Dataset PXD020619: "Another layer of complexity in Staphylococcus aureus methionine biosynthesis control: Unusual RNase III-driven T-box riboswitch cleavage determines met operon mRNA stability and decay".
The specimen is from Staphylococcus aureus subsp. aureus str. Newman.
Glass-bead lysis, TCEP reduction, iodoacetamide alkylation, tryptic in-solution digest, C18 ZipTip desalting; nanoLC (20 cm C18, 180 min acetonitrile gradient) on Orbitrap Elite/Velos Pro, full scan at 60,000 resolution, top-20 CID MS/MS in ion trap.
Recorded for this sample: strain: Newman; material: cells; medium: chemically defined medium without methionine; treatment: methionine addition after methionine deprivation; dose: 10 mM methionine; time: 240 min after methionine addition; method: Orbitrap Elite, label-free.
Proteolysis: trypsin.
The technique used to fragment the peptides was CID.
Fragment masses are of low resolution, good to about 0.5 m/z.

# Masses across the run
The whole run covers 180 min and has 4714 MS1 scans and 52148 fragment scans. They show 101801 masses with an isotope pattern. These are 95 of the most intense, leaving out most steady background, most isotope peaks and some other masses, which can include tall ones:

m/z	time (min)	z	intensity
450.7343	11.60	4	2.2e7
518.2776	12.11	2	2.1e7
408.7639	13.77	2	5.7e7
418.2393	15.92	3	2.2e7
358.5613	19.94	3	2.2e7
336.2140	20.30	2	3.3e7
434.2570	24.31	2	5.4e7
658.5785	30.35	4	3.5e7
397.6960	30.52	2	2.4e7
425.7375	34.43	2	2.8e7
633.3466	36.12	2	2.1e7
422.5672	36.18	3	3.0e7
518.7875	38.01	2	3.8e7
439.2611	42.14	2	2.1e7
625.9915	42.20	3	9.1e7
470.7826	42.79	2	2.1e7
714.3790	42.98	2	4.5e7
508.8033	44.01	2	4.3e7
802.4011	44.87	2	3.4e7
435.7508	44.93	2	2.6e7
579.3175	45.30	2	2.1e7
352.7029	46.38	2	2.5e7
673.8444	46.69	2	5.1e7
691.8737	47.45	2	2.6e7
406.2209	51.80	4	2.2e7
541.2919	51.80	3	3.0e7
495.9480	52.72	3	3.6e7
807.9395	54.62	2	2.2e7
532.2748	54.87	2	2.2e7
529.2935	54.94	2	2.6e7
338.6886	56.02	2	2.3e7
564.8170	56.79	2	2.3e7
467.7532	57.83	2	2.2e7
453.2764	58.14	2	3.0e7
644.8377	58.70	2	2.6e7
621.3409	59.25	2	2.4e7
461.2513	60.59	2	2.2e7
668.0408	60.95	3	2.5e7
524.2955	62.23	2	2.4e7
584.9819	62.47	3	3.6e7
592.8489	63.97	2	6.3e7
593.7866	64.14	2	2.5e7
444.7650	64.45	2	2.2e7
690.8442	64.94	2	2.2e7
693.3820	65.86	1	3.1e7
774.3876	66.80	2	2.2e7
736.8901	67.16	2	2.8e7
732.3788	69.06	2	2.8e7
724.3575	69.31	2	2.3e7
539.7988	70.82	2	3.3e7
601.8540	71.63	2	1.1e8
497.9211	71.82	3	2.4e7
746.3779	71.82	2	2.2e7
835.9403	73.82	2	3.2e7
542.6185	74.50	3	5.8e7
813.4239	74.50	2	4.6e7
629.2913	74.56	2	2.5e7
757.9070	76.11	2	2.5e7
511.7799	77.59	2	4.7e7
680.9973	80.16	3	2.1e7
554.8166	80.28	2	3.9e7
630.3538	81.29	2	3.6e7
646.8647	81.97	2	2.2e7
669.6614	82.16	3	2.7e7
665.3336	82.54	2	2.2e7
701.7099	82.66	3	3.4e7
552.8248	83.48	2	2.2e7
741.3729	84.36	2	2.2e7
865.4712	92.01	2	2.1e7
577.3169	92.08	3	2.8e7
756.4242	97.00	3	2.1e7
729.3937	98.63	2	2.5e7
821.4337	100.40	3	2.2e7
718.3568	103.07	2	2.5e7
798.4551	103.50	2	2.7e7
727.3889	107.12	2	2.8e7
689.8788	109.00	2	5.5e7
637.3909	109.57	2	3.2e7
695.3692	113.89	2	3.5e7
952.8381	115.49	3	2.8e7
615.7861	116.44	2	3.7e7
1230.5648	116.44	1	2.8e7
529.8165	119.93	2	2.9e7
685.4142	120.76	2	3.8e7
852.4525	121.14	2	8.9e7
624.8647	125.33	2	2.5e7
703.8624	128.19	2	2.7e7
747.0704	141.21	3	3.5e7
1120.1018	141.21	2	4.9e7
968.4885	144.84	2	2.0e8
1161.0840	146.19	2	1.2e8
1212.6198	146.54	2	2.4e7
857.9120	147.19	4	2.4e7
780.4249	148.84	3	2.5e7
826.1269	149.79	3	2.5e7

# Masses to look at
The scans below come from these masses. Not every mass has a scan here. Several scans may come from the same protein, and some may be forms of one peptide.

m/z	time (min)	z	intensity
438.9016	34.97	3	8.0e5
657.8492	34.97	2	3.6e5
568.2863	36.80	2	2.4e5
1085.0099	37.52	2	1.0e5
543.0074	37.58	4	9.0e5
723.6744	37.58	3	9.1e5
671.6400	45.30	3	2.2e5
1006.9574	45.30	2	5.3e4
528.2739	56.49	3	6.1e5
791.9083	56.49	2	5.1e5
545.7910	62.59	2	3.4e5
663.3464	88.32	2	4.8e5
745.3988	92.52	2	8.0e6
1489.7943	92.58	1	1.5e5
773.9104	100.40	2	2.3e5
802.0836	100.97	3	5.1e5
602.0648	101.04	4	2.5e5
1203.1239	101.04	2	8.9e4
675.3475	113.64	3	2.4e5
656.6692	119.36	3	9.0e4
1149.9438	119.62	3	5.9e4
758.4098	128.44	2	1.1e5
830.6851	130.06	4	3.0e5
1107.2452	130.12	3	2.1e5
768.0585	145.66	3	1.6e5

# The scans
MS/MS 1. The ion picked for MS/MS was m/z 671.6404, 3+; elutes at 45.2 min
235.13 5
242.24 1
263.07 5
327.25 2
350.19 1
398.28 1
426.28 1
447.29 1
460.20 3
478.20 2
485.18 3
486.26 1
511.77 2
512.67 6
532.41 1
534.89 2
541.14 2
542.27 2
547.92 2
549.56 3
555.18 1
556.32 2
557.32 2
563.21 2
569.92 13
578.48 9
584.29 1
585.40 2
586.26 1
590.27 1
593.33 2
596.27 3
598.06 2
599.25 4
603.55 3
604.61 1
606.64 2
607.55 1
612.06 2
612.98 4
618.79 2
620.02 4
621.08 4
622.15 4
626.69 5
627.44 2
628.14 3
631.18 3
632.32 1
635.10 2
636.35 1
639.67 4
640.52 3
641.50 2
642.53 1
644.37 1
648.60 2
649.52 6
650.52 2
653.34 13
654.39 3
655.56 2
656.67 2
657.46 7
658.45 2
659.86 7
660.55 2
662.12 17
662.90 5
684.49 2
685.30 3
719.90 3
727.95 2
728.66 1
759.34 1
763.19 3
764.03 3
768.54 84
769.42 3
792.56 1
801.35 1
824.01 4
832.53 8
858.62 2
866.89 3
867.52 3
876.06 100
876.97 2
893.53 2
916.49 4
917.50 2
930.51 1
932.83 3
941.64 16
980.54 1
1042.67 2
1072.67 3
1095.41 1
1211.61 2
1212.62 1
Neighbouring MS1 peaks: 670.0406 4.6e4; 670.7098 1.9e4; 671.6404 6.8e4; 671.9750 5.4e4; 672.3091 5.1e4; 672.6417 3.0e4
Ion assignments:
| m/z | ion |
|---|---|
| 235.13 | a2+ |
| 263.07 | b2+ |
| 460.20 | b4-H2O+ |
| 478.20 | b4+ |
| 578.48 | y15-H2O+++ |
| 719.90 | y12++ |
| 768.54 | y13++ |
| 832.53 | y14++ |
| 876.06 | y15++ |
| 893.53 | y7+ |
| 941.64 | y16++ |
Top candidate: MMSQPADTEEGRIEQYK (0.99)

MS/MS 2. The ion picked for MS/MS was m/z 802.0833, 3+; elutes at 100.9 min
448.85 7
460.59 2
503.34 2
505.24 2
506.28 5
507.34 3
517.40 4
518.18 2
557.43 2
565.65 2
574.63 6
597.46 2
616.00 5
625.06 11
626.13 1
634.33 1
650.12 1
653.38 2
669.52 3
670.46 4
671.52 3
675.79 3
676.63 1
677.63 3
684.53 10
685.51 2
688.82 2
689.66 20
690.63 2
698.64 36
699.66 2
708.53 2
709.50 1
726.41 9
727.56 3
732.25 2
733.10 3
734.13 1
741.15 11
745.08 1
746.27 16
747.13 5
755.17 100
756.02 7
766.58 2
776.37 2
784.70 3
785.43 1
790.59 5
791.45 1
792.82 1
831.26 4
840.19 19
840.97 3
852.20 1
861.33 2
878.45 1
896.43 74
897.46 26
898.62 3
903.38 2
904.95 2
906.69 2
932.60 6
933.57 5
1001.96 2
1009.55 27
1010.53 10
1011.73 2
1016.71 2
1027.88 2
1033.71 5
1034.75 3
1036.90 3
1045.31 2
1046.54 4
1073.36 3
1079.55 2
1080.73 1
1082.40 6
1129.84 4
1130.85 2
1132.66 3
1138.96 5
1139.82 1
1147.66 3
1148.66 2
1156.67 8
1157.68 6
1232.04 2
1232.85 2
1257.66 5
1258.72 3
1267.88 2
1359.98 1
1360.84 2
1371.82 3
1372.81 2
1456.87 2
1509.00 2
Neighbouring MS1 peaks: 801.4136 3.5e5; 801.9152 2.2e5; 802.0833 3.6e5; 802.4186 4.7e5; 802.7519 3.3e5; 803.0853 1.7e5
Ion assignments:
| m/z | ion |
|---|---|
| 448.85 | y7++ |
| 517.40 | b9++ |
| 625.06 | b11++ |
| 684.53 | y5+ |
| 685.51 | y5+ isotope |
| 689.66 | b12-H2O++ |
| 698.64 | b12++ |
| 726.41 | b6+ |
| 727.56 | b6+ isotope |
| 746.27 | b13-H2O++ or b13-NH3++ |
| 755.17 | b13++ |
| 840.19 | y14++ |
| 896.43 | y7+ |
| 897.46 | y7+ isotope |
| 1009.55 | y8+ |
| 1010.53 | y8+ isotope |
| 1033.71 | b9+ |
| 1034.75 | b9+ isotope |
| 1046.54 | y17++ |
| 1147.66 | b10+ |
| 1148.66 | b10+ isotope |
| 1156.67 | y9+ |
| 1157.68 | y9+ isotope |
| 1257.66 | y10+ |
| 1258.72 | y10+ isotope |
| 1371.82 | y11+ |
| 1372.81 | y11+ isotope |
Top candidate: KIAFHEPPINTFLPDSTYWK (0.99)

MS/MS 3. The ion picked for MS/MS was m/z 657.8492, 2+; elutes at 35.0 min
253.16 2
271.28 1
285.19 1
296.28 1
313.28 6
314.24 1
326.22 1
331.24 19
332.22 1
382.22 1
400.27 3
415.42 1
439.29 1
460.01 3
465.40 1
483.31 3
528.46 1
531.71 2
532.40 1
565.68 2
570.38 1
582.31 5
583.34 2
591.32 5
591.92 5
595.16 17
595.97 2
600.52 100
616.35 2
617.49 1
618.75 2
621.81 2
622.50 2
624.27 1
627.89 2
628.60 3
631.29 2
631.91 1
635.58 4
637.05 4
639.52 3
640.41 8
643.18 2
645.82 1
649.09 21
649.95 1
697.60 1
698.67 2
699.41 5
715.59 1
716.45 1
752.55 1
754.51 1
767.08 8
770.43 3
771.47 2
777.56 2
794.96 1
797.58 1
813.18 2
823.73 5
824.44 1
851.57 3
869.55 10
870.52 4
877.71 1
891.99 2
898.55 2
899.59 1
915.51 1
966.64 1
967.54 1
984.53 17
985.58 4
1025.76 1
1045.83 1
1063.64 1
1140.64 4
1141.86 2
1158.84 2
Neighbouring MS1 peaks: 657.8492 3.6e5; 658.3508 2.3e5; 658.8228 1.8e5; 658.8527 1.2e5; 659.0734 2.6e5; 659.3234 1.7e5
Ion assignments:
| m/z | ion |
|---|---|
| 313.28 | y2-H2O+ |
| 331.24 | y2+ |
| 400.27 | b3+ |
| 483.31 | b4-H2O+ |
| 582.31 | b5-H2O+ |
| 600.52 | y10++ |
| 649.09 | precursor-H2O++ |
| 699.41 | b6+ |
| 770.43 | b7+ |
| 771.47 | b7+ isotope |
| 851.57 | b8-H2O+ |
| 869.55 | b8+ |
| 870.52 | b8+ isotope |
| 984.53 | b9+ |
| 985.58 | b9+ isotope |
| 1140.64 | b10+ |
Top candidate: DHFTVVAVDRR (0.99)

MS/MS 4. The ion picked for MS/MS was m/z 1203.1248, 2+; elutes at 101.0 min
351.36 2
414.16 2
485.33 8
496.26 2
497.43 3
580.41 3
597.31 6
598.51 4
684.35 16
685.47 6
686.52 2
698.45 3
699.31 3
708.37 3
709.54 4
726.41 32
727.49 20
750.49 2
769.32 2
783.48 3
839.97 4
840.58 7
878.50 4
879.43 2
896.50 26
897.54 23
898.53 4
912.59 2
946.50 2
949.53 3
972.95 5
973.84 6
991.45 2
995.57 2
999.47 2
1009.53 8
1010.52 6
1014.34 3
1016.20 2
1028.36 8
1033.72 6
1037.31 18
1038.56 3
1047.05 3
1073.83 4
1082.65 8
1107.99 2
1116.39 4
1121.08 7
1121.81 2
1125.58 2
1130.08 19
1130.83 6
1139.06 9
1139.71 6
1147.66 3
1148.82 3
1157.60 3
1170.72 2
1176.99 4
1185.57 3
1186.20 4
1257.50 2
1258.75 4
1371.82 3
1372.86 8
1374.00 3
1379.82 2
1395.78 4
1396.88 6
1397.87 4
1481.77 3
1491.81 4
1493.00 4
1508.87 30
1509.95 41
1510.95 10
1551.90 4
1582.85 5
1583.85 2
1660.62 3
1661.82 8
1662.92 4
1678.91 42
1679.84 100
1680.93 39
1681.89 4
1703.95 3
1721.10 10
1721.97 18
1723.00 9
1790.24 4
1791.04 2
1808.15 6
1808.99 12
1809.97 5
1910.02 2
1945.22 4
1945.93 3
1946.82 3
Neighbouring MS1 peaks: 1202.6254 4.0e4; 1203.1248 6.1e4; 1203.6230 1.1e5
Compared with scan 2, the neutral mass is about 1.01 Da heavier. Shared peaks include scan 2's b6+, b9+, y5+, y7+, y8+ and y14++.
Ion assignments:
| m/z | ion |
|---|---|
| 496.26 | y3+ |
| 684.35 | y5+ |
| 685.47 | y5+ isotope |
| 698.45 | a6+ |
| 708.37 | b6-H2O+ |
| 709.54 | b6-NH3+ |
| 726.41 | b6+ |
| 727.49 | b6+ isotope |
| 840.58 | y14++ |
| 878.50 | y7-H2O+ |
| 896.50 | y7+ |
| 1009.53 | y8+ |
| 1010.52 | y8+ isotope |
| 1033.72 | b9+ |
| 1037.31 | b18++ |
| 1047.05 | y17++ |
| 1082.65 | y18++ |
| 1130.08 | b19++ or y19-H2O++ |
| 1139.06 | y19++ |
| 1379.82 | b12-NH3+ |
| 1396.88 | b12+ |
| 1397.87 | b12+ isotope |
| 1491.81 | b13-H2O+ |
| 1509.95 | b13+ |
| 1510.95 | b13+ isotope |
| 1582.85 | y13+ |
| 1583.85 | y13+ isotope |
| 1661.82 | y14-H2O+ |
| 1679.84 | y14+ |
| 1680.93 | y14+ isotope |
| 1703.95 | b15-H2O+ |
| 1721.97 | b15+ |
| 1723.00 | b15+ isotope |
| 1808.99 | y15+ or b16+ |
| 1910.02 | b17+ |
| 1945.93 | y16+ |
| 1946.82 | y16+ isotope |
Top candidate: KIAFHEPPIN(deam)TFLPDSTYWK (0.90)

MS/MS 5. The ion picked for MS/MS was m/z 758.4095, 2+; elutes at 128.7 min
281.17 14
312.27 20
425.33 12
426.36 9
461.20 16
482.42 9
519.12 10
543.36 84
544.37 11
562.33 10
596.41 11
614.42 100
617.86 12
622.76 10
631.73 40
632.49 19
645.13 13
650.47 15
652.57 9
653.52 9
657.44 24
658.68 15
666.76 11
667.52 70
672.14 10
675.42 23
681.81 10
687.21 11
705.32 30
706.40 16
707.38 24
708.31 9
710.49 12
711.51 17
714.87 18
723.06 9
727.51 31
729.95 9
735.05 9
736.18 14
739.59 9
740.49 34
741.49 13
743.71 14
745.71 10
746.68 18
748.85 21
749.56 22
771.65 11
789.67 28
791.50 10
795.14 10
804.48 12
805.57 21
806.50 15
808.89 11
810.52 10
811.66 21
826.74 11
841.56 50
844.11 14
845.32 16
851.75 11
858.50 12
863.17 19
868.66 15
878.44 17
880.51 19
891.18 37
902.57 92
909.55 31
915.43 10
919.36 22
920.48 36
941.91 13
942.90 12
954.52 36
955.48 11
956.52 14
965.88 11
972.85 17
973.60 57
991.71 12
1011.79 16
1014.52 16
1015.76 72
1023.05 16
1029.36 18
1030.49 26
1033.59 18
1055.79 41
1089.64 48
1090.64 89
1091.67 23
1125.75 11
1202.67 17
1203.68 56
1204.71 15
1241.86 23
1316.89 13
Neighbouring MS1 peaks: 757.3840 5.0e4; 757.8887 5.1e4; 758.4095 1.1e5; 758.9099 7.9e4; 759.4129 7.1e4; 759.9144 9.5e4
Ion assignments:
| m/z | ion |
|---|---|
| 461.20 | b4+ |
| 543.36 | y5+ |
| 562.33 | b5+ |
| 596.41 | y6-H2O+ |
| 614.42 | y6+ |
| 657.44 | b6-H2O+ |
| 675.42 | b6+ |
| 710.49 | y7-NH3+ |
| 727.51 | y7+ |
| 749.56 | precursor-H2O++ |
| 841.56 | y8+ |
| 902.57 | b8+ |
| 954.52 | y9+ |
| 955.48 | y9+ isotope |
| 956.52 | b9-NH3+ |
| 973.60 | b9+ |
| 1055.79 | y10+ |
| 1241.86 | y12+ |
Top candidate: (+26)-TFGETLNIAPIDAK (0.70)

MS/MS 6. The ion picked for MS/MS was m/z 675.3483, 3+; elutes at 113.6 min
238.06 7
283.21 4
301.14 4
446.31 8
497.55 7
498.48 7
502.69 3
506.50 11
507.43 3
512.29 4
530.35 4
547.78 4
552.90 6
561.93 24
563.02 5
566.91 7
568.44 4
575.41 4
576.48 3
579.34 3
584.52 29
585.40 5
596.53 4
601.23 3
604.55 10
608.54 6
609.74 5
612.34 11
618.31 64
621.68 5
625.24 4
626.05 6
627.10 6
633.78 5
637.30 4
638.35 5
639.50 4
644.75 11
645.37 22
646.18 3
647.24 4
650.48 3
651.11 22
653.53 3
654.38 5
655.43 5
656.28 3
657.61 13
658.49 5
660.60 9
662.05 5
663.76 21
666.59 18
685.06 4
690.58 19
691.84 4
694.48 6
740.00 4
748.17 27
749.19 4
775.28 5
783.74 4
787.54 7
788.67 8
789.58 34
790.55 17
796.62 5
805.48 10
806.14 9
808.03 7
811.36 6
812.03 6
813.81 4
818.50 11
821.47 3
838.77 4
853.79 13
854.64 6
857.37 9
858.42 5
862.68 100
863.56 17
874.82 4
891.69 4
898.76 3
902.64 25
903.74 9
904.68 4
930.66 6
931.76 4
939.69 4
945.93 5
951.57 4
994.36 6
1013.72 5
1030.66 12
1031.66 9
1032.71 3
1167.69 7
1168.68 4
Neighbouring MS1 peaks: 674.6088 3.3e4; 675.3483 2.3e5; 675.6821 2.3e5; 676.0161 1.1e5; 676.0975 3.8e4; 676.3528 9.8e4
Ion assignments:
| m/z | ion |
|---|---|
| 301.14 | b2+ |
| 446.31 | y4+ |
| 530.35 | b4+ |
| 561.93 | b9++ |
| 584.52 | y10++ |
| 618.31 | b10++ or y16+++ |
| 645.37 | b5+ |
| 646.18 | b5+ isotope |
| 690.58 | y12++ |
| 748.17 | y13++ |
| 789.58 | y7+ |
| 790.55 | y7+ isotope |
| 805.48 | y14++ |
| 818.50 | b14++ |
| 857.37 | b7+ |
| 858.42 | b7+ isotope |
| 862.68 | y15++ |
| 902.64 | y8+ |
| 903.74 | y8+ isotope |
| 1030.66 | y9+ |
| 1031.66 | y9+ isotope |
| 1167.69 | y10+ |
| 1168.68 | y10+ isotope |
Top candidate: (cam)-DKNDDIVHQILTEGLEK (0.50) / DK(cam)NDDIVHQILTEGLEK (0.15) / D(cam)KNDDIVHQILTEGLEK (0.05)
Same sequence; the site is what is uncertain.

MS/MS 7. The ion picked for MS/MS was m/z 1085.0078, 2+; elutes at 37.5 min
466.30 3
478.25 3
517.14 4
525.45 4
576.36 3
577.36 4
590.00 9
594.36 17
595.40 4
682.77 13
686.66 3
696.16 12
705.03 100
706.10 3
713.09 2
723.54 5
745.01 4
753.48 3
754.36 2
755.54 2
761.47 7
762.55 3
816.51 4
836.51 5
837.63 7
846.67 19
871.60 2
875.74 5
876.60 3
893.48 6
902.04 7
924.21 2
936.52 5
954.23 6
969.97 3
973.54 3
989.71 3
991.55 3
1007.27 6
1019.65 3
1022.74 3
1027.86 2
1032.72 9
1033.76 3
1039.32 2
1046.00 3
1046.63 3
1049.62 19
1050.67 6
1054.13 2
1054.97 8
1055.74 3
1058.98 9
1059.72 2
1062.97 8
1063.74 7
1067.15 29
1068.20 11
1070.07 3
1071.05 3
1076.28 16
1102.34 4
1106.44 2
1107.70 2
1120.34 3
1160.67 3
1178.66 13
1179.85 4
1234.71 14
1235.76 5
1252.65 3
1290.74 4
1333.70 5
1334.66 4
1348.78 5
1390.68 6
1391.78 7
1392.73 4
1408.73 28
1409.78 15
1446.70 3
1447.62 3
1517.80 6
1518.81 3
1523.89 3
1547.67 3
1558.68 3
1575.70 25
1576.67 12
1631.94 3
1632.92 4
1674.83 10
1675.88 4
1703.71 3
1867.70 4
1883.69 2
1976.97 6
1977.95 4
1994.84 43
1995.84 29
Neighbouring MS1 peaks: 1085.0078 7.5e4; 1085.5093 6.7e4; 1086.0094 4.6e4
Relative to scan 1, this peptide measures about 156.10 Da heavier. The peaks in common include scan 1's b4+. Moved by the same mass, divided by the ion's charge: that scan's y7+ to 1049.62 (y8+ here), y13++ to 846.67 (y14++ here), y16++ to 1019.65 (y17++ here).
Ion assignments:
| m/z | ion |
|---|---|
| 466.30 | y3+ |
| 478.25 | b4+ |
| 576.36 | y4-H2O+ |
| 577.36 | y4-NH3+ |
| 590.00 | y9++ |
| 594.36 | y4+ |
| 595.40 | y4+ isotope |
| 696.16 | y11-H2O++ |
| 705.03 | y11++ |
| 723.54 | y5+ |
| 761.47 | b7+ |
| 836.51 | y6+ |
| 846.67 | y14++ |
| 991.55 | b9+ |
| 1019.65 | y17++ |
| 1032.72 | y8-NH3+ |
| 1033.76 | y8-NH3+ isotope |
| 1049.62 | y8+ |
| 1050.67 | y8+ isotope |
| 1076.28 | precursor-H2O++ |
| 1160.67 | y9-H2O+ |
| 1178.66 | y9+ |
| 1179.85 | y9+ isotope |
| 1290.74 | y10-NH3+ |
| 1333.70 | b12+ |
| 1334.66 | b12+ isotope |
| 1390.68 | y11-H2O+ |
| 1391.78 | y11-NH3+ |
| 1392.73 | y11-NH3+ isotope |
| 1408.73 | y11+ |
| 1409.78 | y11+ isotope |
| 1446.70 | b13+ |
| 1447.62 | b13+ isotope |
| 1523.89 | y12+ |
| 1547.67 | a14+ |
| 1558.68 | b14-NH3+ |
| 1575.70 | b14+ |
| 1576.67 | b14+ isotope |
| 1674.83 | y14-NH3+ |
| 1675.88 | y14-NH3+ isotope |
| 1703.71 | b15+ |
| 1976.97 | b17-H2O+ |
| 1994.84 | b17+ |
| 1995.84 | b17+ isotope |
Top candidate: MMSQPADTEEGRIEQYKR (0.99)

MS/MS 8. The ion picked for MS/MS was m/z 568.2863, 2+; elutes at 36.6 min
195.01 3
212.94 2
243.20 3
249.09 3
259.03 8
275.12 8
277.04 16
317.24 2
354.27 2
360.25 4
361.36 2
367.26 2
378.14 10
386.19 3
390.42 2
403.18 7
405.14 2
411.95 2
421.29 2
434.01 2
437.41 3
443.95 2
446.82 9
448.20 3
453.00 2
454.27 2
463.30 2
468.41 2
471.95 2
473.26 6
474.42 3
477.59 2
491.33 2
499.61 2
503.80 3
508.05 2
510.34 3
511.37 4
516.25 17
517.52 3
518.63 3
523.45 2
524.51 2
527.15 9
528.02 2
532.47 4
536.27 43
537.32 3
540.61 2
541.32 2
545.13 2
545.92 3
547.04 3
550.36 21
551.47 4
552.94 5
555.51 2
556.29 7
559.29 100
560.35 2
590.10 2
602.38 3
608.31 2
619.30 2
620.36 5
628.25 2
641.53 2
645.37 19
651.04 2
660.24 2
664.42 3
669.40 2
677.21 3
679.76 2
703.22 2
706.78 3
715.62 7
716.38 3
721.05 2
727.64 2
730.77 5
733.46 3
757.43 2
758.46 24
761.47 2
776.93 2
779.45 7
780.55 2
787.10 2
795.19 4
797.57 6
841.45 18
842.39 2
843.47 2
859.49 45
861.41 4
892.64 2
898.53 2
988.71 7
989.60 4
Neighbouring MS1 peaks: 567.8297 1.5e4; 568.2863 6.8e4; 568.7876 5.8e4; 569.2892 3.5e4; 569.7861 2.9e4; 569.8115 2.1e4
Ion assignments:
| m/z | ion |
|---|---|
| 249.09 | a2+ |
| 259.03 | b2-H2O+ |
| 275.12 | y3+ |
| 277.04 | b2+ |
| 378.14 | b3+ |
| 386.19 | y4-NH3+ |
| 403.18 | y4+ |
| 473.26 | b4-H2O+ |
| 516.25 | y5+ |
| 559.29 | precursor-H2O++ |
| 620.36 | b5+ |
| 645.37 | y6+ |
| 733.46 | b6+ |
| 758.46 | y7+ |
| 841.45 | y8-H2O+ |
| 842.39 | y8-H2O+ isotope |
| 859.49 | y8+ |
| 861.41 | b7+ |
Top candidate: M(ox)ETLELQGAK (0.99)

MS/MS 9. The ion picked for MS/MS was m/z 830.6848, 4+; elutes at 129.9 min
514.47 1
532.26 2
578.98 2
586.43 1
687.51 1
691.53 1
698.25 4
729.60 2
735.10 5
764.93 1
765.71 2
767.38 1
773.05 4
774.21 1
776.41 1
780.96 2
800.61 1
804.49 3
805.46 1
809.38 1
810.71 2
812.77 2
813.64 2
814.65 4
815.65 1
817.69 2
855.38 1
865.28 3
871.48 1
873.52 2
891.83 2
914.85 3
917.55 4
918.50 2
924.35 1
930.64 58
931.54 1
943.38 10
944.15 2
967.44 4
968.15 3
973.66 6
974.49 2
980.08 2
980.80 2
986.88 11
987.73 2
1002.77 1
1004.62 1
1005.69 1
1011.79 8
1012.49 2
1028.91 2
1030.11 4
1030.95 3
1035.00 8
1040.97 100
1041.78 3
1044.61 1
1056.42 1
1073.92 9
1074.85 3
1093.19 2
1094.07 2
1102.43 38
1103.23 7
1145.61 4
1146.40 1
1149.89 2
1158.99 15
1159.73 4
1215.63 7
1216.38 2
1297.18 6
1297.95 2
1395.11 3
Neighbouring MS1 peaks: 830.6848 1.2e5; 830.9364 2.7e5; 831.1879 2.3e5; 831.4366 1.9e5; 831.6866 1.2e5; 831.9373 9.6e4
Ion assignments:
| m/z | ion |
|---|---|
| 814.65 | y14++ |
| 914.85 | y16++ |
| 930.64 | y26+++ |
| 943.38 | y17++ |
| 986.88 | y18++ |
| 1030.11 | y19++ |
| 1035.00 | y29-NH3+++ or y29-H2O+++ |
| 1040.97 | y29+++ |
| 1073.92 | y20++ |
| 1102.43 | y21++ |
| 1158.99 | y22++ |
Top candidate: SLSDEPVYILGSSSGSIVAMHVLKDYPEVVK (0.99)

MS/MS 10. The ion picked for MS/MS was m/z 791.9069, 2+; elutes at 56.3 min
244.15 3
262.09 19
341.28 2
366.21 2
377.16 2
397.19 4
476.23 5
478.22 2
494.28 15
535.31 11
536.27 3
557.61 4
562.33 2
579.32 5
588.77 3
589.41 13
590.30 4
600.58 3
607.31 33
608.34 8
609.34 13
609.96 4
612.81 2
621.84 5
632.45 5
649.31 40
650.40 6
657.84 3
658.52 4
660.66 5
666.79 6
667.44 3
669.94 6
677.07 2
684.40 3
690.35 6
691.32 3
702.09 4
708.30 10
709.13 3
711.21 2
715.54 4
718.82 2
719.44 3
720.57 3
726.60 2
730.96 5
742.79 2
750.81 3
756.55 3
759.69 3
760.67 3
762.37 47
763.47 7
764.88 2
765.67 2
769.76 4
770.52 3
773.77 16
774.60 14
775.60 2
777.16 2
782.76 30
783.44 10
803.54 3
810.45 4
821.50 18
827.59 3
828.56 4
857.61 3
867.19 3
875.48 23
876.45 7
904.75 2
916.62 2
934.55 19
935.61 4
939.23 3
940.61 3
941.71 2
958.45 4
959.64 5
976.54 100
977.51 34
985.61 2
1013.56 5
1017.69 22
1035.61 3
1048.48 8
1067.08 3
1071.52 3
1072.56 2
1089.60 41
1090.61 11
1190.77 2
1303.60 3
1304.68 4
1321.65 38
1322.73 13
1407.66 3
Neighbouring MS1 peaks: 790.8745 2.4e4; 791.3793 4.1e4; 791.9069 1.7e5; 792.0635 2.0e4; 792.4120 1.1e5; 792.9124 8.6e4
Ion assignments:
| m/z | ion |
|---|---|
| 244.15 | y2-H2O+ |
| 262.09 | y2+ |
| 366.21 | b3+ |
| 377.16 | y3+ |
| 476.23 | b4-H2O+ |
| 478.22 | y4+ |
| 494.28 | b4+ |
| 535.31 | y5+ |
| 536.27 | y5+ isotope |
| 579.32 | a5+ |
| 589.41 | b5-H2O+ |
| 607.31 | b5+ |
| 608.34 | b5+ isotope |
| 609.34 | y11++ |
| 649.31 | y6+ |
| 650.40 | y6+ isotope |
| 690.35 | b6-H2O+ |
| 708.30 | b6+ |
| 709.13 | b6+ isotope |
| 762.37 | y7+ |
| 763.47 | y7+ isotope |
| 782.76 | precursor-H2O++ |
| 803.54 | b7-H2O+ |
| 821.50 | b7+ |
| 875.48 | y8+ |
| 876.45 | y8+ isotope |
| 916.62 | b8-H2O+ |
| 934.55 | b8+ |
| 935.61 | b8+ isotope |
| 958.45 | y9-H2O+ |
| 976.54 | y9+ |
| 977.51 | y9+ isotope |
| 1071.52 | y10-H2O+ |
| 1089.60 | y10+ |
| 1090.61 | y10+ isotope |
| 1303.60 | b12-H2O+ |
| 1304.68 | b12-NH3+ |
| 1321.65 | b12+ |
| 1322.73 | b12+ isotope |
Top candidate: YSDKITLLNGTDSR (0.99)

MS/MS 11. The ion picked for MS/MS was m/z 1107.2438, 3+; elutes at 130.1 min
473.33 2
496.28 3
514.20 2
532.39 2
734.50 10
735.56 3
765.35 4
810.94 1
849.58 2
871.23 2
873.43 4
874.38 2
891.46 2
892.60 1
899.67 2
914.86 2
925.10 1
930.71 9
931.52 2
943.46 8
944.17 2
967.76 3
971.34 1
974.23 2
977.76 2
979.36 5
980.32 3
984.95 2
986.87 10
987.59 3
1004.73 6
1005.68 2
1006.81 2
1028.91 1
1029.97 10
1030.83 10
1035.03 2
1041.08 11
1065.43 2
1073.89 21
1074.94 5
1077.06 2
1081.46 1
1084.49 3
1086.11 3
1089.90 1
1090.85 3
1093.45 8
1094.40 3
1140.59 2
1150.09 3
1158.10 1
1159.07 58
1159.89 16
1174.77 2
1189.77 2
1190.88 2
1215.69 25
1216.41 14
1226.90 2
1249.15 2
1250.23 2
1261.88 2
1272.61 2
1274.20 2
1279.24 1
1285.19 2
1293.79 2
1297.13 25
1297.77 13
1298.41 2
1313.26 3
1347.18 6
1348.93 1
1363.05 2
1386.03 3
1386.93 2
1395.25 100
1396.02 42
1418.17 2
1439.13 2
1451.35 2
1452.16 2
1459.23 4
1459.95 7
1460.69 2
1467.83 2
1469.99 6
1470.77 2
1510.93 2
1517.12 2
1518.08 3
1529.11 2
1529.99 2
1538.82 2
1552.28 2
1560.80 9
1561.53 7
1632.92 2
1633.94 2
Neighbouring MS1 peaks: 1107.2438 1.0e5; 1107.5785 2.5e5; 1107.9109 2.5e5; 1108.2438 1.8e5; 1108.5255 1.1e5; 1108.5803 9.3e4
Same neutral mass as scan 9, at another charge and at about the same time. The peaks in common include that scan's y18++, y19++, y20++ and y22++.
Ion assignments:
| m/z | ion |
|---|---|
| 532.39 | b5+ |
| 734.50 | y6+ |
| 735.56 | y6+ isotope |
| 871.23 | y15++ |
| 873.43 | b8-H2O+ |
| 874.38 | b8-H2O+ isotope |
| 891.46 | b8+ |
| 892.60 | b8+ isotope |
| 986.87 | y18++ |
| 1029.97 | y19++ |
| 1073.89 | y20++ |
| 1159.07 | y22++ |
| 1293.79 | b25++ |
| 1297.13 | y24++ |
| 1395.25 | y26++ |
| 1459.23 | y27++ |
Top candidate: SLSDEPVYILGSSSGSIVAMHVLKDYPEVVK (0.99)

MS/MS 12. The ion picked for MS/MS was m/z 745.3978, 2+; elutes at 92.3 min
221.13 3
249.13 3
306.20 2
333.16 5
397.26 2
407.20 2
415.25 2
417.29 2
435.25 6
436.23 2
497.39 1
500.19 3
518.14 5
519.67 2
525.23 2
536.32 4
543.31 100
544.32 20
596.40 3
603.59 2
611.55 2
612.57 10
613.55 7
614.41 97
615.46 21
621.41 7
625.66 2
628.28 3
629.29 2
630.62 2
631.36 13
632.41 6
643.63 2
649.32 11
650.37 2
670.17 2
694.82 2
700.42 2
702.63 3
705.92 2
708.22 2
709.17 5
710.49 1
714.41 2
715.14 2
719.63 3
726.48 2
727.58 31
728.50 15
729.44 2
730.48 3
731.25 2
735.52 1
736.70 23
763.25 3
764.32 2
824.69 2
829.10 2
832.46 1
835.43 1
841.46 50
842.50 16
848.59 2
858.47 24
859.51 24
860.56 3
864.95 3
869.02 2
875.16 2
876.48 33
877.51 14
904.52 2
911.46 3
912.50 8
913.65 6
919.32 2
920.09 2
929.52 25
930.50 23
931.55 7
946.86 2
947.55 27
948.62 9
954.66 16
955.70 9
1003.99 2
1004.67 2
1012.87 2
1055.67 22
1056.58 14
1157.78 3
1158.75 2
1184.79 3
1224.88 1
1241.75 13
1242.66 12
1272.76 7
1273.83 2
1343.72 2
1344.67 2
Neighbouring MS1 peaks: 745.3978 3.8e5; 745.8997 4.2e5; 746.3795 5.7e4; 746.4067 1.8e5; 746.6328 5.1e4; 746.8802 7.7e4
Ion assignments:
| m/z | ion |
|---|---|
| 221.13 | a2+ |
| 249.13 | b2+ |
| 333.16 | y3+ |
| 407.20 | a4+ |
| 417.29 | b4-H2O+ |
| 435.25 | b4+ |
| 436.23 | b4+ isotope |
| 536.32 | b5+ |
| 543.31 | y5+ |
| 544.32 | y5+ isotope |
| 596.40 | y6-H2O+ |
| 612.57 | y12-H2O++ |
| 614.41 | y6+ |
| 615.46 | y6+ isotope |
| 631.36 | b6-H2O+ |
| 632.41 | b6-H2O+ isotope |
| 649.32 | b6+ |
| 650.37 | b6+ isotope |
| 727.58 | y7+ |
| 728.50 | y7+ isotope |
| 736.70 | precursor-H2O++ |
| 841.46 | y8+ |
| 842.50 | y8+ isotope |
| 858.47 | b8-H2O+ |
| 859.51 | b8-NH3+ |
| 860.56 | b8-NH3+ isotope |
| 876.48 | b8+ |
| 877.51 | b8+ isotope |
| 929.52 | b9-H2O+ |
| 947.55 | b9+ |
| 948.62 | b9+ isotope |
| 954.66 | y9+ |
| 955.70 | y9+ isotope |
| 1055.67 | y10+ |
| 1056.58 | y10+ isotope |
| 1157.78 | b11+ |
| 1158.75 | b11+ isotope |
| 1184.79 | y11+ |
| 1241.75 | y12+ |
| 1242.66 | y12+ isotope |
| 1272.76 | b12+ |
| 1273.83 | b12+ isotope |
| 1343.72 | b13+ |
| 1344.67 | b13+ isotope |
Top candidate: TFGETLNIAPIDAK (0.99)

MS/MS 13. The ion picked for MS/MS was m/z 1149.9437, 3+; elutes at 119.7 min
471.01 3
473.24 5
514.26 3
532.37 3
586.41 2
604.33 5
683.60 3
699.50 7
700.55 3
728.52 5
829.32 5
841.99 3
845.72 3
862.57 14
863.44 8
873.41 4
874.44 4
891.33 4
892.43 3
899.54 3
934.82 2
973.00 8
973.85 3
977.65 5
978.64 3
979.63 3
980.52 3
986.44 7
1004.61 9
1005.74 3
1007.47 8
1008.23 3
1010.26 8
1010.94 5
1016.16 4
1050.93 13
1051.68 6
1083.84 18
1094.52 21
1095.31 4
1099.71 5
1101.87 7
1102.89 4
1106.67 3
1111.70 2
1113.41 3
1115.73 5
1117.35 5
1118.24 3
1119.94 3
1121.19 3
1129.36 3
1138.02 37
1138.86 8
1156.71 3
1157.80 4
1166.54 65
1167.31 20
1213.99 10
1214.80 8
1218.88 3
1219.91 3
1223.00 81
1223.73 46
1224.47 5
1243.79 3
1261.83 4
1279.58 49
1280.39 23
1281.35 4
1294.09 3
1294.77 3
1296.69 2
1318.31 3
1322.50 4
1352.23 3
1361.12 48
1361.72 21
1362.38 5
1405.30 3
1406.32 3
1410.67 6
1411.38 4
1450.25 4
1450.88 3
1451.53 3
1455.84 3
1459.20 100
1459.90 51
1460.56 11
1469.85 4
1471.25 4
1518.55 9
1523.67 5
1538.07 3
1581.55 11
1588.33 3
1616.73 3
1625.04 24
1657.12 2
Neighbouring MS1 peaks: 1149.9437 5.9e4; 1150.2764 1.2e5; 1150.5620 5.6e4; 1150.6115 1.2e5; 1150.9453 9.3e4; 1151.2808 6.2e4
Relative to scan 9, the neutral mass is about 128.10 Da heavier. Shifted by that mass, divided by the ion's charge: that scan's y18++ to 1050.93 (y19++ here), y19++ to 1094.52 (y20++ here), y20++ to 1138.02 (y21++ here), y21++ to 1166.54 (y22++ here), y22++ to 1223.00 (y23++ here).
Ion assignments:
| m/z | ion |
|---|---|
| 473.24 | y4+ |
| 532.37 | b5+ |
| 699.50 | y6+ |
| 700.55 | y6+ isotope |
| 862.57 | y7+ |
| 863.44 | y7+ isotope |
| 873.41 | b8-H2O+ |
| 891.33 | b8+ |
| 973.00 | y27+++ |
| 977.65 | y8+ |
| 1004.61 | b9+ |
| 1005.74 | b9+ isotope |
| 1010.26 | y28-H2O+++ or y28-NH3+++ |
| 1050.93 | y19++ |
| 1094.52 | y20++ |
| 1138.02 | y21++ |
| 1166.54 | y22++ |
| 1213.99 | y23-H2O++ or y23-NH3++ |
| 1223.00 | y23++ |
| 1279.58 | y24++ |
| 1361.12 | y25++ |
| 1459.20 | y27++ |
Top candidate: SLSDEPVYILGSSSGSIVAMHVLKDYPEVVKK (0.99)

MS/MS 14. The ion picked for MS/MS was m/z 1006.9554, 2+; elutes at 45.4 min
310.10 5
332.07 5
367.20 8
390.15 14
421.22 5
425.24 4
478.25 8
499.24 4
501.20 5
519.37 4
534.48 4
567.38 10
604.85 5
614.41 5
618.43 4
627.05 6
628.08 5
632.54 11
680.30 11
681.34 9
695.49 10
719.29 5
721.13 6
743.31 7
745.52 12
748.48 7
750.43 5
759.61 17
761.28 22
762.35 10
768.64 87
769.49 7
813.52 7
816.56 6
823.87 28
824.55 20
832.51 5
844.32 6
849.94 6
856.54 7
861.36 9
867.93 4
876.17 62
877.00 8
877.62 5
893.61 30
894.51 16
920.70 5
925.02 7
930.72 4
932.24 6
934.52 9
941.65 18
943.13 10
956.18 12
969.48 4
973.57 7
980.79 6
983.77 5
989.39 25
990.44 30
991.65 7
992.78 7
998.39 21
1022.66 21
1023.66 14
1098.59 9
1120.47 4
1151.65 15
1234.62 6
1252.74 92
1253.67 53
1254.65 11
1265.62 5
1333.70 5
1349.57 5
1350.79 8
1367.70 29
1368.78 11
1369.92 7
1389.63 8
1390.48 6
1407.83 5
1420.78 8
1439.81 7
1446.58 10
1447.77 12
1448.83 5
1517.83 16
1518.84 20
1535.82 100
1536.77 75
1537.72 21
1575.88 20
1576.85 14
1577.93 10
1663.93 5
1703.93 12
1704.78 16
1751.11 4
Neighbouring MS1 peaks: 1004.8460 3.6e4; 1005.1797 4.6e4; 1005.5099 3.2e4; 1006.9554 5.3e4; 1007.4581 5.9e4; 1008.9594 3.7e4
The same neutral mass as scan 1, at another charge and at about the same time. Shared peaks include scan 1's b4+, y7+, y13++, y14++, y15++ and y16++.
Ion assignments:
| m/z | ion |
|---|---|
| 421.22 | y3-NH3+ |
| 478.25 | b4+ |
| 567.38 | y4+ |
| 627.05 | y10++ |
| 743.31 | b7-H2O+ |
| 759.61 | y13-H2O++ |
| 761.28 | b7+ |
| 762.35 | b7+ isotope |
| 768.64 | y13++ |
| 832.51 | y14++ |
| 876.17 | y15++ |
| 893.61 | y7+ |
| 894.51 | y7+ isotope |
| 941.65 | y16++ |
| 973.57 | b9-H2O+ |
| 1022.66 | y8+ |
| 1023.66 | y8+ isotope |
| 1120.47 | b10+ |
| 1151.65 | y9+ |
| 1234.62 | y10-H2O+ |
| 1252.74 | y10+ |
| 1253.67 | y10+ isotope |
| 1333.70 | b12+ |
| 1350.79 | y11-NH3+ |
| 1367.70 | y11+ |
| 1368.78 | y11+ isotope |
| 1420.78 | y12-H2O+ |
| 1446.58 | b13+ |
| 1517.83 | y13-H2O+ |
| 1518.84 | y13-NH3+ |
| 1535.82 | y13+ |
| 1536.77 | y13+ isotope |
| 1575.88 | b14+ |
| 1576.85 | b14+ isotope |
| 1663.93 | y14+ |
| 1703.93 | b15+ |
| 1704.78 | b15+ isotope |
Top candidate: MMSQPADTEEGRIEQYK (0.99)

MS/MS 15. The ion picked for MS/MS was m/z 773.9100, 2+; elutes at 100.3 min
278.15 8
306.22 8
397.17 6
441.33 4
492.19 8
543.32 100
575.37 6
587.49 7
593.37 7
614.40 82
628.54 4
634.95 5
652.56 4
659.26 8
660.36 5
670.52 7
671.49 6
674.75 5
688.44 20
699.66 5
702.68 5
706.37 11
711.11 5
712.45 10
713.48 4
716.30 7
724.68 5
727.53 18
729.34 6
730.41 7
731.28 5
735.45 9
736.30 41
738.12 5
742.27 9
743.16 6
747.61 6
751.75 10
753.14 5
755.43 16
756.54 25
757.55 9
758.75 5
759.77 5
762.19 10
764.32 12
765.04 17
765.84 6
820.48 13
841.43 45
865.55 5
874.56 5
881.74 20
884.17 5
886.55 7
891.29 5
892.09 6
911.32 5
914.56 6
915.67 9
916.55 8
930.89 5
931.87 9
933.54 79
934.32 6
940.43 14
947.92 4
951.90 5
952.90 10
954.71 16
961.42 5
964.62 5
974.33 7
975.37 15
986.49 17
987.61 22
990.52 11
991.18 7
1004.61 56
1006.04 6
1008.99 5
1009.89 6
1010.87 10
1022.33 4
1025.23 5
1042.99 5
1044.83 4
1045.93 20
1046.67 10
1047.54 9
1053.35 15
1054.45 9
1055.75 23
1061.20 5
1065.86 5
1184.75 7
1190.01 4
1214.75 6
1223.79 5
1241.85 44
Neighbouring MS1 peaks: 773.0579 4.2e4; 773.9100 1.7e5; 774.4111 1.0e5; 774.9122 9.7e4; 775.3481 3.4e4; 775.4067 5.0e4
Compared with scan 12, this peptide measures about 57.02 Da heavier. Recurring here: scan 12's y5+, y6+, y7+, y8+, y9+, y10+, y11+ and y12+. Shifted by that mass: that scan's b2+ to 306.22, b4+ to 492.19, b5+ to 593.37, b6+ to 706.37, b8+ to 933.54.
Ion assignments:
| m/z | ion |
|---|---|
| 278.15 | a2+ |
| 306.22 | b2+ |
| 492.19 | b4+ |
| 543.32 | y5+ |
| 575.37 | b5-H2O+ |
| 593.37 | b5+ |
| 614.40 | y6+ |
| 688.44 | b6-H2O+ |
| 706.37 | b6+ |
| 727.53 | y7+ |
| 765.04 | precursor-H2O++ |
| 820.48 | b7+ |
| 841.43 | y8+ |
| 915.67 | b8-H2O+ |
| 933.54 | b8+ |
| 954.71 | y9+ |
| 986.49 | b9-H2O+ |
| 987.61 | b9-NH3+ |
| 1004.61 | b9+ |
| 1055.75 | y10+ |
| 1184.75 | y11+ |
| 1214.75 | b11+ |
| 1223.79 | y12-H2O+ |
| 1241.85 | y12+ |
Top candidate: (cam)-TFGETLNIAPIDAK (0.60)

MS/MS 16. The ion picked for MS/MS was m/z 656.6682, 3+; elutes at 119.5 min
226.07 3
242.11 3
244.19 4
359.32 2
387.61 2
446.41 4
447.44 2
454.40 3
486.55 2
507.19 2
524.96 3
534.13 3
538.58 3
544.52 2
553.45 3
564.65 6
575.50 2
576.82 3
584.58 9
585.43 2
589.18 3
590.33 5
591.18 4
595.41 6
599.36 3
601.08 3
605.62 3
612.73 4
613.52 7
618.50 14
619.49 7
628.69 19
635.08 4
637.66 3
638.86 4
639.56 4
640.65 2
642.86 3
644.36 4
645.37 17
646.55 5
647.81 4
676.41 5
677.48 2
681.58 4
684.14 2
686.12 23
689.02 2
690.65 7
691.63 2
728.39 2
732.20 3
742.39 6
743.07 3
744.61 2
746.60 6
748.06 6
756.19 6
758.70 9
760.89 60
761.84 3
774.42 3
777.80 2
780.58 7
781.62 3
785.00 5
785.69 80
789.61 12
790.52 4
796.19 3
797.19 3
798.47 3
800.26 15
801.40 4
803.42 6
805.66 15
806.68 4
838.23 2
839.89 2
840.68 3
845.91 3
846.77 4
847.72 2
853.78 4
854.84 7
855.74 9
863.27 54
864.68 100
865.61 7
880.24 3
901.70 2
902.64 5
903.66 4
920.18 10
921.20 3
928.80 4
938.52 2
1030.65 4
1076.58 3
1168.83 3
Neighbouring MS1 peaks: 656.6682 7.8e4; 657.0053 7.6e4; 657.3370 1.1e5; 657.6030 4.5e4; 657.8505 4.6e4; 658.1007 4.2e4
Ion assignments:
| m/z | ion |
|---|---|
| 244.19 | b2+ |
| 584.58 | y10++ |
| 589.18 | b5+ |
| 618.50 | y16+++ |
| 676.41 | y6+ |
| 677.48 | y6+ isotope |
| 789.61 | y7+ |
| 805.66 | y14++ |
| 863.27 | y15++ |
| 938.52 | b8+ |
| 1030.65 | y9+ |
Top candidate: DKN(deam)DDIVHQILTEGLEK (0.98)

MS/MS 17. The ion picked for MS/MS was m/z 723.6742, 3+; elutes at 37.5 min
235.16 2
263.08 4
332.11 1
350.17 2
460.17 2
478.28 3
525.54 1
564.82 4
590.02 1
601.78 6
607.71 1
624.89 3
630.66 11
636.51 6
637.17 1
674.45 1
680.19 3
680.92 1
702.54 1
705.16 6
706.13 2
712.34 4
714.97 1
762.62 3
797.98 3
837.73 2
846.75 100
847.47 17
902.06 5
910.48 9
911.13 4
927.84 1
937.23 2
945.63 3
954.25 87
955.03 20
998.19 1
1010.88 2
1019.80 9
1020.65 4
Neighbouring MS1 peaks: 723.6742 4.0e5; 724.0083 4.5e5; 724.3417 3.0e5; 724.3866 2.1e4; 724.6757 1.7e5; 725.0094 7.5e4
The same neutral mass as scan 7, at another charge and at about the same time. The peaks in common include scan 7's b4+, y11++, y14++ and y17++.
Ion assignments:
| m/z | ion |
|---|---|
| 235.16 | a2+ |
| 263.08 | b2+ |
| 460.17 | b4-H2O+ |
| 478.28 | b4+ |
| 564.82 | y14+++ |
| 630.66 | y16-H2O+++ or y16-NH3+++ |
| 636.51 | y16+++ |
| 680.19 | y17+++ |
| 705.16 | y11++ |
| 762.62 | y12++ |
| 797.98 | y13++ |
| 846.75 | y14++ |
| 910.48 | y15++ |
| 954.25 | y16++ |
| 1019.80 | y17++ |
Top candidate: MMSQPADTEEGRIEQYKR (0.99)

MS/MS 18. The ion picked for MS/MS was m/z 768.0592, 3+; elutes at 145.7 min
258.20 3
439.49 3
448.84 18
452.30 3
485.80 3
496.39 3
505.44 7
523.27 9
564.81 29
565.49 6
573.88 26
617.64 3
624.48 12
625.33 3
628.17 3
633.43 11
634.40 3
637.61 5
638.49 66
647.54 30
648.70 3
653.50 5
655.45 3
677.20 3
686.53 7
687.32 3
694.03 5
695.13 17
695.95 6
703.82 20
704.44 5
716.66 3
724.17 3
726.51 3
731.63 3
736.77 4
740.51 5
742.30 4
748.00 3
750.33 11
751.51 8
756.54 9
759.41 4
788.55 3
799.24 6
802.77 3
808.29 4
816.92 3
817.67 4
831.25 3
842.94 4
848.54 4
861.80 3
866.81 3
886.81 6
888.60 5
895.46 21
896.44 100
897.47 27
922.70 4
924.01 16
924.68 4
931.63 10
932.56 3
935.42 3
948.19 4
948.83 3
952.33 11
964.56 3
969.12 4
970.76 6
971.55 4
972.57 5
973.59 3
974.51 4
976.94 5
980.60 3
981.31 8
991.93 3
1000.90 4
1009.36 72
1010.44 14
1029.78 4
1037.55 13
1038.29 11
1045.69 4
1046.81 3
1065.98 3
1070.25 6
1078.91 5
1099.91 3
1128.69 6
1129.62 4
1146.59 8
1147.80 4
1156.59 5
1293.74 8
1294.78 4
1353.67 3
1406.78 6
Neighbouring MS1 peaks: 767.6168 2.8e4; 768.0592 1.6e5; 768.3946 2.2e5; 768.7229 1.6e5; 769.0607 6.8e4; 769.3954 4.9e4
Compared with scan 2, the neutral mass is about 102.07 Da lighter. The peaks in common include scan 2's y7+, y7++, y8+ and y9+. Shifted by that mass, divided by the ion's charge: scan 2's b6+ to 624.48 (b5+ here), b9+ to 931.63 (b8+ here), b10+ to 1045.69 (b9+ here), b11++ to 573.88 (b10++ here), b12++ to 647.54 (b11++ here).
Ion assignments:
| m/z | ion |
|---|---|
| 448.84 | y7++ |
| 496.39 | y3+ |
| 523.27 | b9++ |
| 564.81 | b10-H2O++ |
| 573.88 | b10++ |
| 624.48 | b5+ |
| 625.33 | b5+ isotope |
| 638.49 | b11-H2O++ |
| 647.54 | b11++ |
| 686.53 | y11++ |
| 695.13 | b12-H2O++ |
| 703.82 | b12++ |
| 896.44 | y7+ |
| 897.47 | y7+ isotope |
| 931.63 | b8+ |
| 932.56 | b8+ isotope |
| 1009.36 | y8+ |
| 1010.44 | y8+ isotope |
| 1037.55 | y17-H2O++ |
| 1045.69 | b9+ |
| 1146.59 | b10+ |
| 1156.59 | y9+ |
| 1293.74 | b11+ |
| 1294.78 | b11+ isotope |
| 1406.78 | b12+ |
Top candidate: (+26)-IAFHEPPINTFLPDSTYWK (0.70)

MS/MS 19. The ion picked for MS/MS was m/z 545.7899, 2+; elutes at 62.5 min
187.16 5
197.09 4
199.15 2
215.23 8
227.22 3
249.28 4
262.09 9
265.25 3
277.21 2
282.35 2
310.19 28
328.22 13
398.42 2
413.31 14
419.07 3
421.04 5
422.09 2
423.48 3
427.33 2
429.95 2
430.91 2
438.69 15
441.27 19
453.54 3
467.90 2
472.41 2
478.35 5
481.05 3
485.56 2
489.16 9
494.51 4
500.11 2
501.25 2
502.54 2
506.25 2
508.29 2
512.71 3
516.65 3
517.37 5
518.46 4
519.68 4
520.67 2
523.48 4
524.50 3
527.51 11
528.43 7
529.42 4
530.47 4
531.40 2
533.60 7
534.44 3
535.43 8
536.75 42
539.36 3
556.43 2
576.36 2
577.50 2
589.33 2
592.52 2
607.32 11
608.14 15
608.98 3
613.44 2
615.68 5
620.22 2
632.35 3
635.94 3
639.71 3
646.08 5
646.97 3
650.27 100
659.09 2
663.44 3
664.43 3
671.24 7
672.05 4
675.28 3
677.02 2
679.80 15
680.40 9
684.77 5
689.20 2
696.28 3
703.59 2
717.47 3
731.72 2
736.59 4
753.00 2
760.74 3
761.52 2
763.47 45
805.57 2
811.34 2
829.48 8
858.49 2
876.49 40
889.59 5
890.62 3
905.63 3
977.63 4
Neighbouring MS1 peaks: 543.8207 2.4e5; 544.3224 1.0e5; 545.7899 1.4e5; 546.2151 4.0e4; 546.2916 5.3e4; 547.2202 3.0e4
Relative to scan 10, the neutral mass is about 492.23 Da lighter. Shared peaks include that scan's y2+ and y4+. Moved by the same mass: scan 10's b12+ to 829.48 (b8+ here).
Ion assignments:
| m/z | ion |
|---|---|
| 187.16 | a2+ |
| 197.09 | b2-H2O+ |
| 215.23 | b2+ |
| 262.09 | y2+ |
| 310.19 | b3-H2O+ |
| 328.22 | b3+ |
| 413.31 | a4+ |
| 438.69 | y8++ |
| 441.27 | b4+ |
| 478.35 | y4+ |
| 489.16 | y9++ |
| 517.37 | y5-H2O+ |
| 536.75 | precursor-H2O++ |
| 539.36 | b5-NH3+ |
| 556.43 | b5+ |
| 613.44 | b6+ |
| 632.35 | y6-H2O+ |
| 650.27 | y6+ |
| 763.47 | y7+ |
| 829.48 | b8+ |
| 858.49 | y8-H2O+ |
| 876.49 | y8+ |
| 977.63 | y9+ |
Top candidate: ITLLN(deam)GTDSR (0.99)

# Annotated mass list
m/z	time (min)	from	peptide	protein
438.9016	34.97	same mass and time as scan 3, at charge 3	DHFTVVAVDRR	SAV2581
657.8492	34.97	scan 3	DHFTVVAVDRR	SAV2581
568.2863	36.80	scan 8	M(ox)ETLELQGAK	SAV2581
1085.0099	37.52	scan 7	MMSQPADTEEGRIEQYKR	SAV2581
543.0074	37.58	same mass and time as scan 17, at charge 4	MMSQPADTEEGRIEQYKR	SAV2581
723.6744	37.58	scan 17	MMSQPADTEEGRIEQYKR	SAV2581
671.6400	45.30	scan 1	MMSQPADTEEGRIEQYK	SAV2581
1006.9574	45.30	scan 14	MMSQPADTEEGRIEQYK	SAV2581
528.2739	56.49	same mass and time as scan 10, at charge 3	YSDKITLLNGTDSR	SAV2581
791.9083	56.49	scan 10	YSDKITLLNGTDSR	SAV2581
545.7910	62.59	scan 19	ITLLN(deam)GTDSR	SAV2581
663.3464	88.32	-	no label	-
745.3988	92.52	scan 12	TFGETLNIAPIDAK	SAV2581
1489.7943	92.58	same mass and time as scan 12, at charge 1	TFGETLNIAPIDAK	SAV2581
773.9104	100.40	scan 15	(cam)-TFGETLNIAPIDAK (uncertain)	SAV2581, if the peptide is right
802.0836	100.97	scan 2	KIAFHEPPINTFLPDSTYWK	SAV2581
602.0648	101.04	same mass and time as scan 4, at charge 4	KIAFHEPPIN(deam)TFLPDSTYWK	SAV2581
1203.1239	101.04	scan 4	KIAFHEPPIN(deam)TFLPDSTYWK	SAV2581
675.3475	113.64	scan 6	(cam)-DKNDDIVHQILTEGLEK (uncertain)	SAV2581, if the peptide is right
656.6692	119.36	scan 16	DKN(deam)DDIVHQILTEGLEK	SAV2581
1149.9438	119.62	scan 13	SLSDEPVYILGSSSGSIVAMHVLKDYPEVVKK	SAV2581
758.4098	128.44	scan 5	(+26)-TFGETLNIAPIDAK (uncertain)	SAV2581, if the peptide is right
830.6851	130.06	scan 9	SLSDEPVYILGSSSGSIVAMHVLKDYPEVVK	SAV2581
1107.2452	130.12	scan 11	SLSDEPVYILGSSSGSIVAMHVLKDYPEVVK	SAV2581
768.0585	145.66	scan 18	(+26)-IAFHEPPINTFLPDSTYWK (uncertain)	SAV2581, if the peptide is right

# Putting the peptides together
- Scans 1, 2, 3, 4, 7, 8, 9, 10, 11, 12, 13, 14, 16, 17 and 19: 11 peptides of Uncharacterized hydrolase SAV2581 (SAV2581, Q99R57). These scans cover residues 1-10, 44-54, 91-158, 162-193 and 218-231 of its 276 residues. Scans 5, 6, 15 and 18 may belong here too.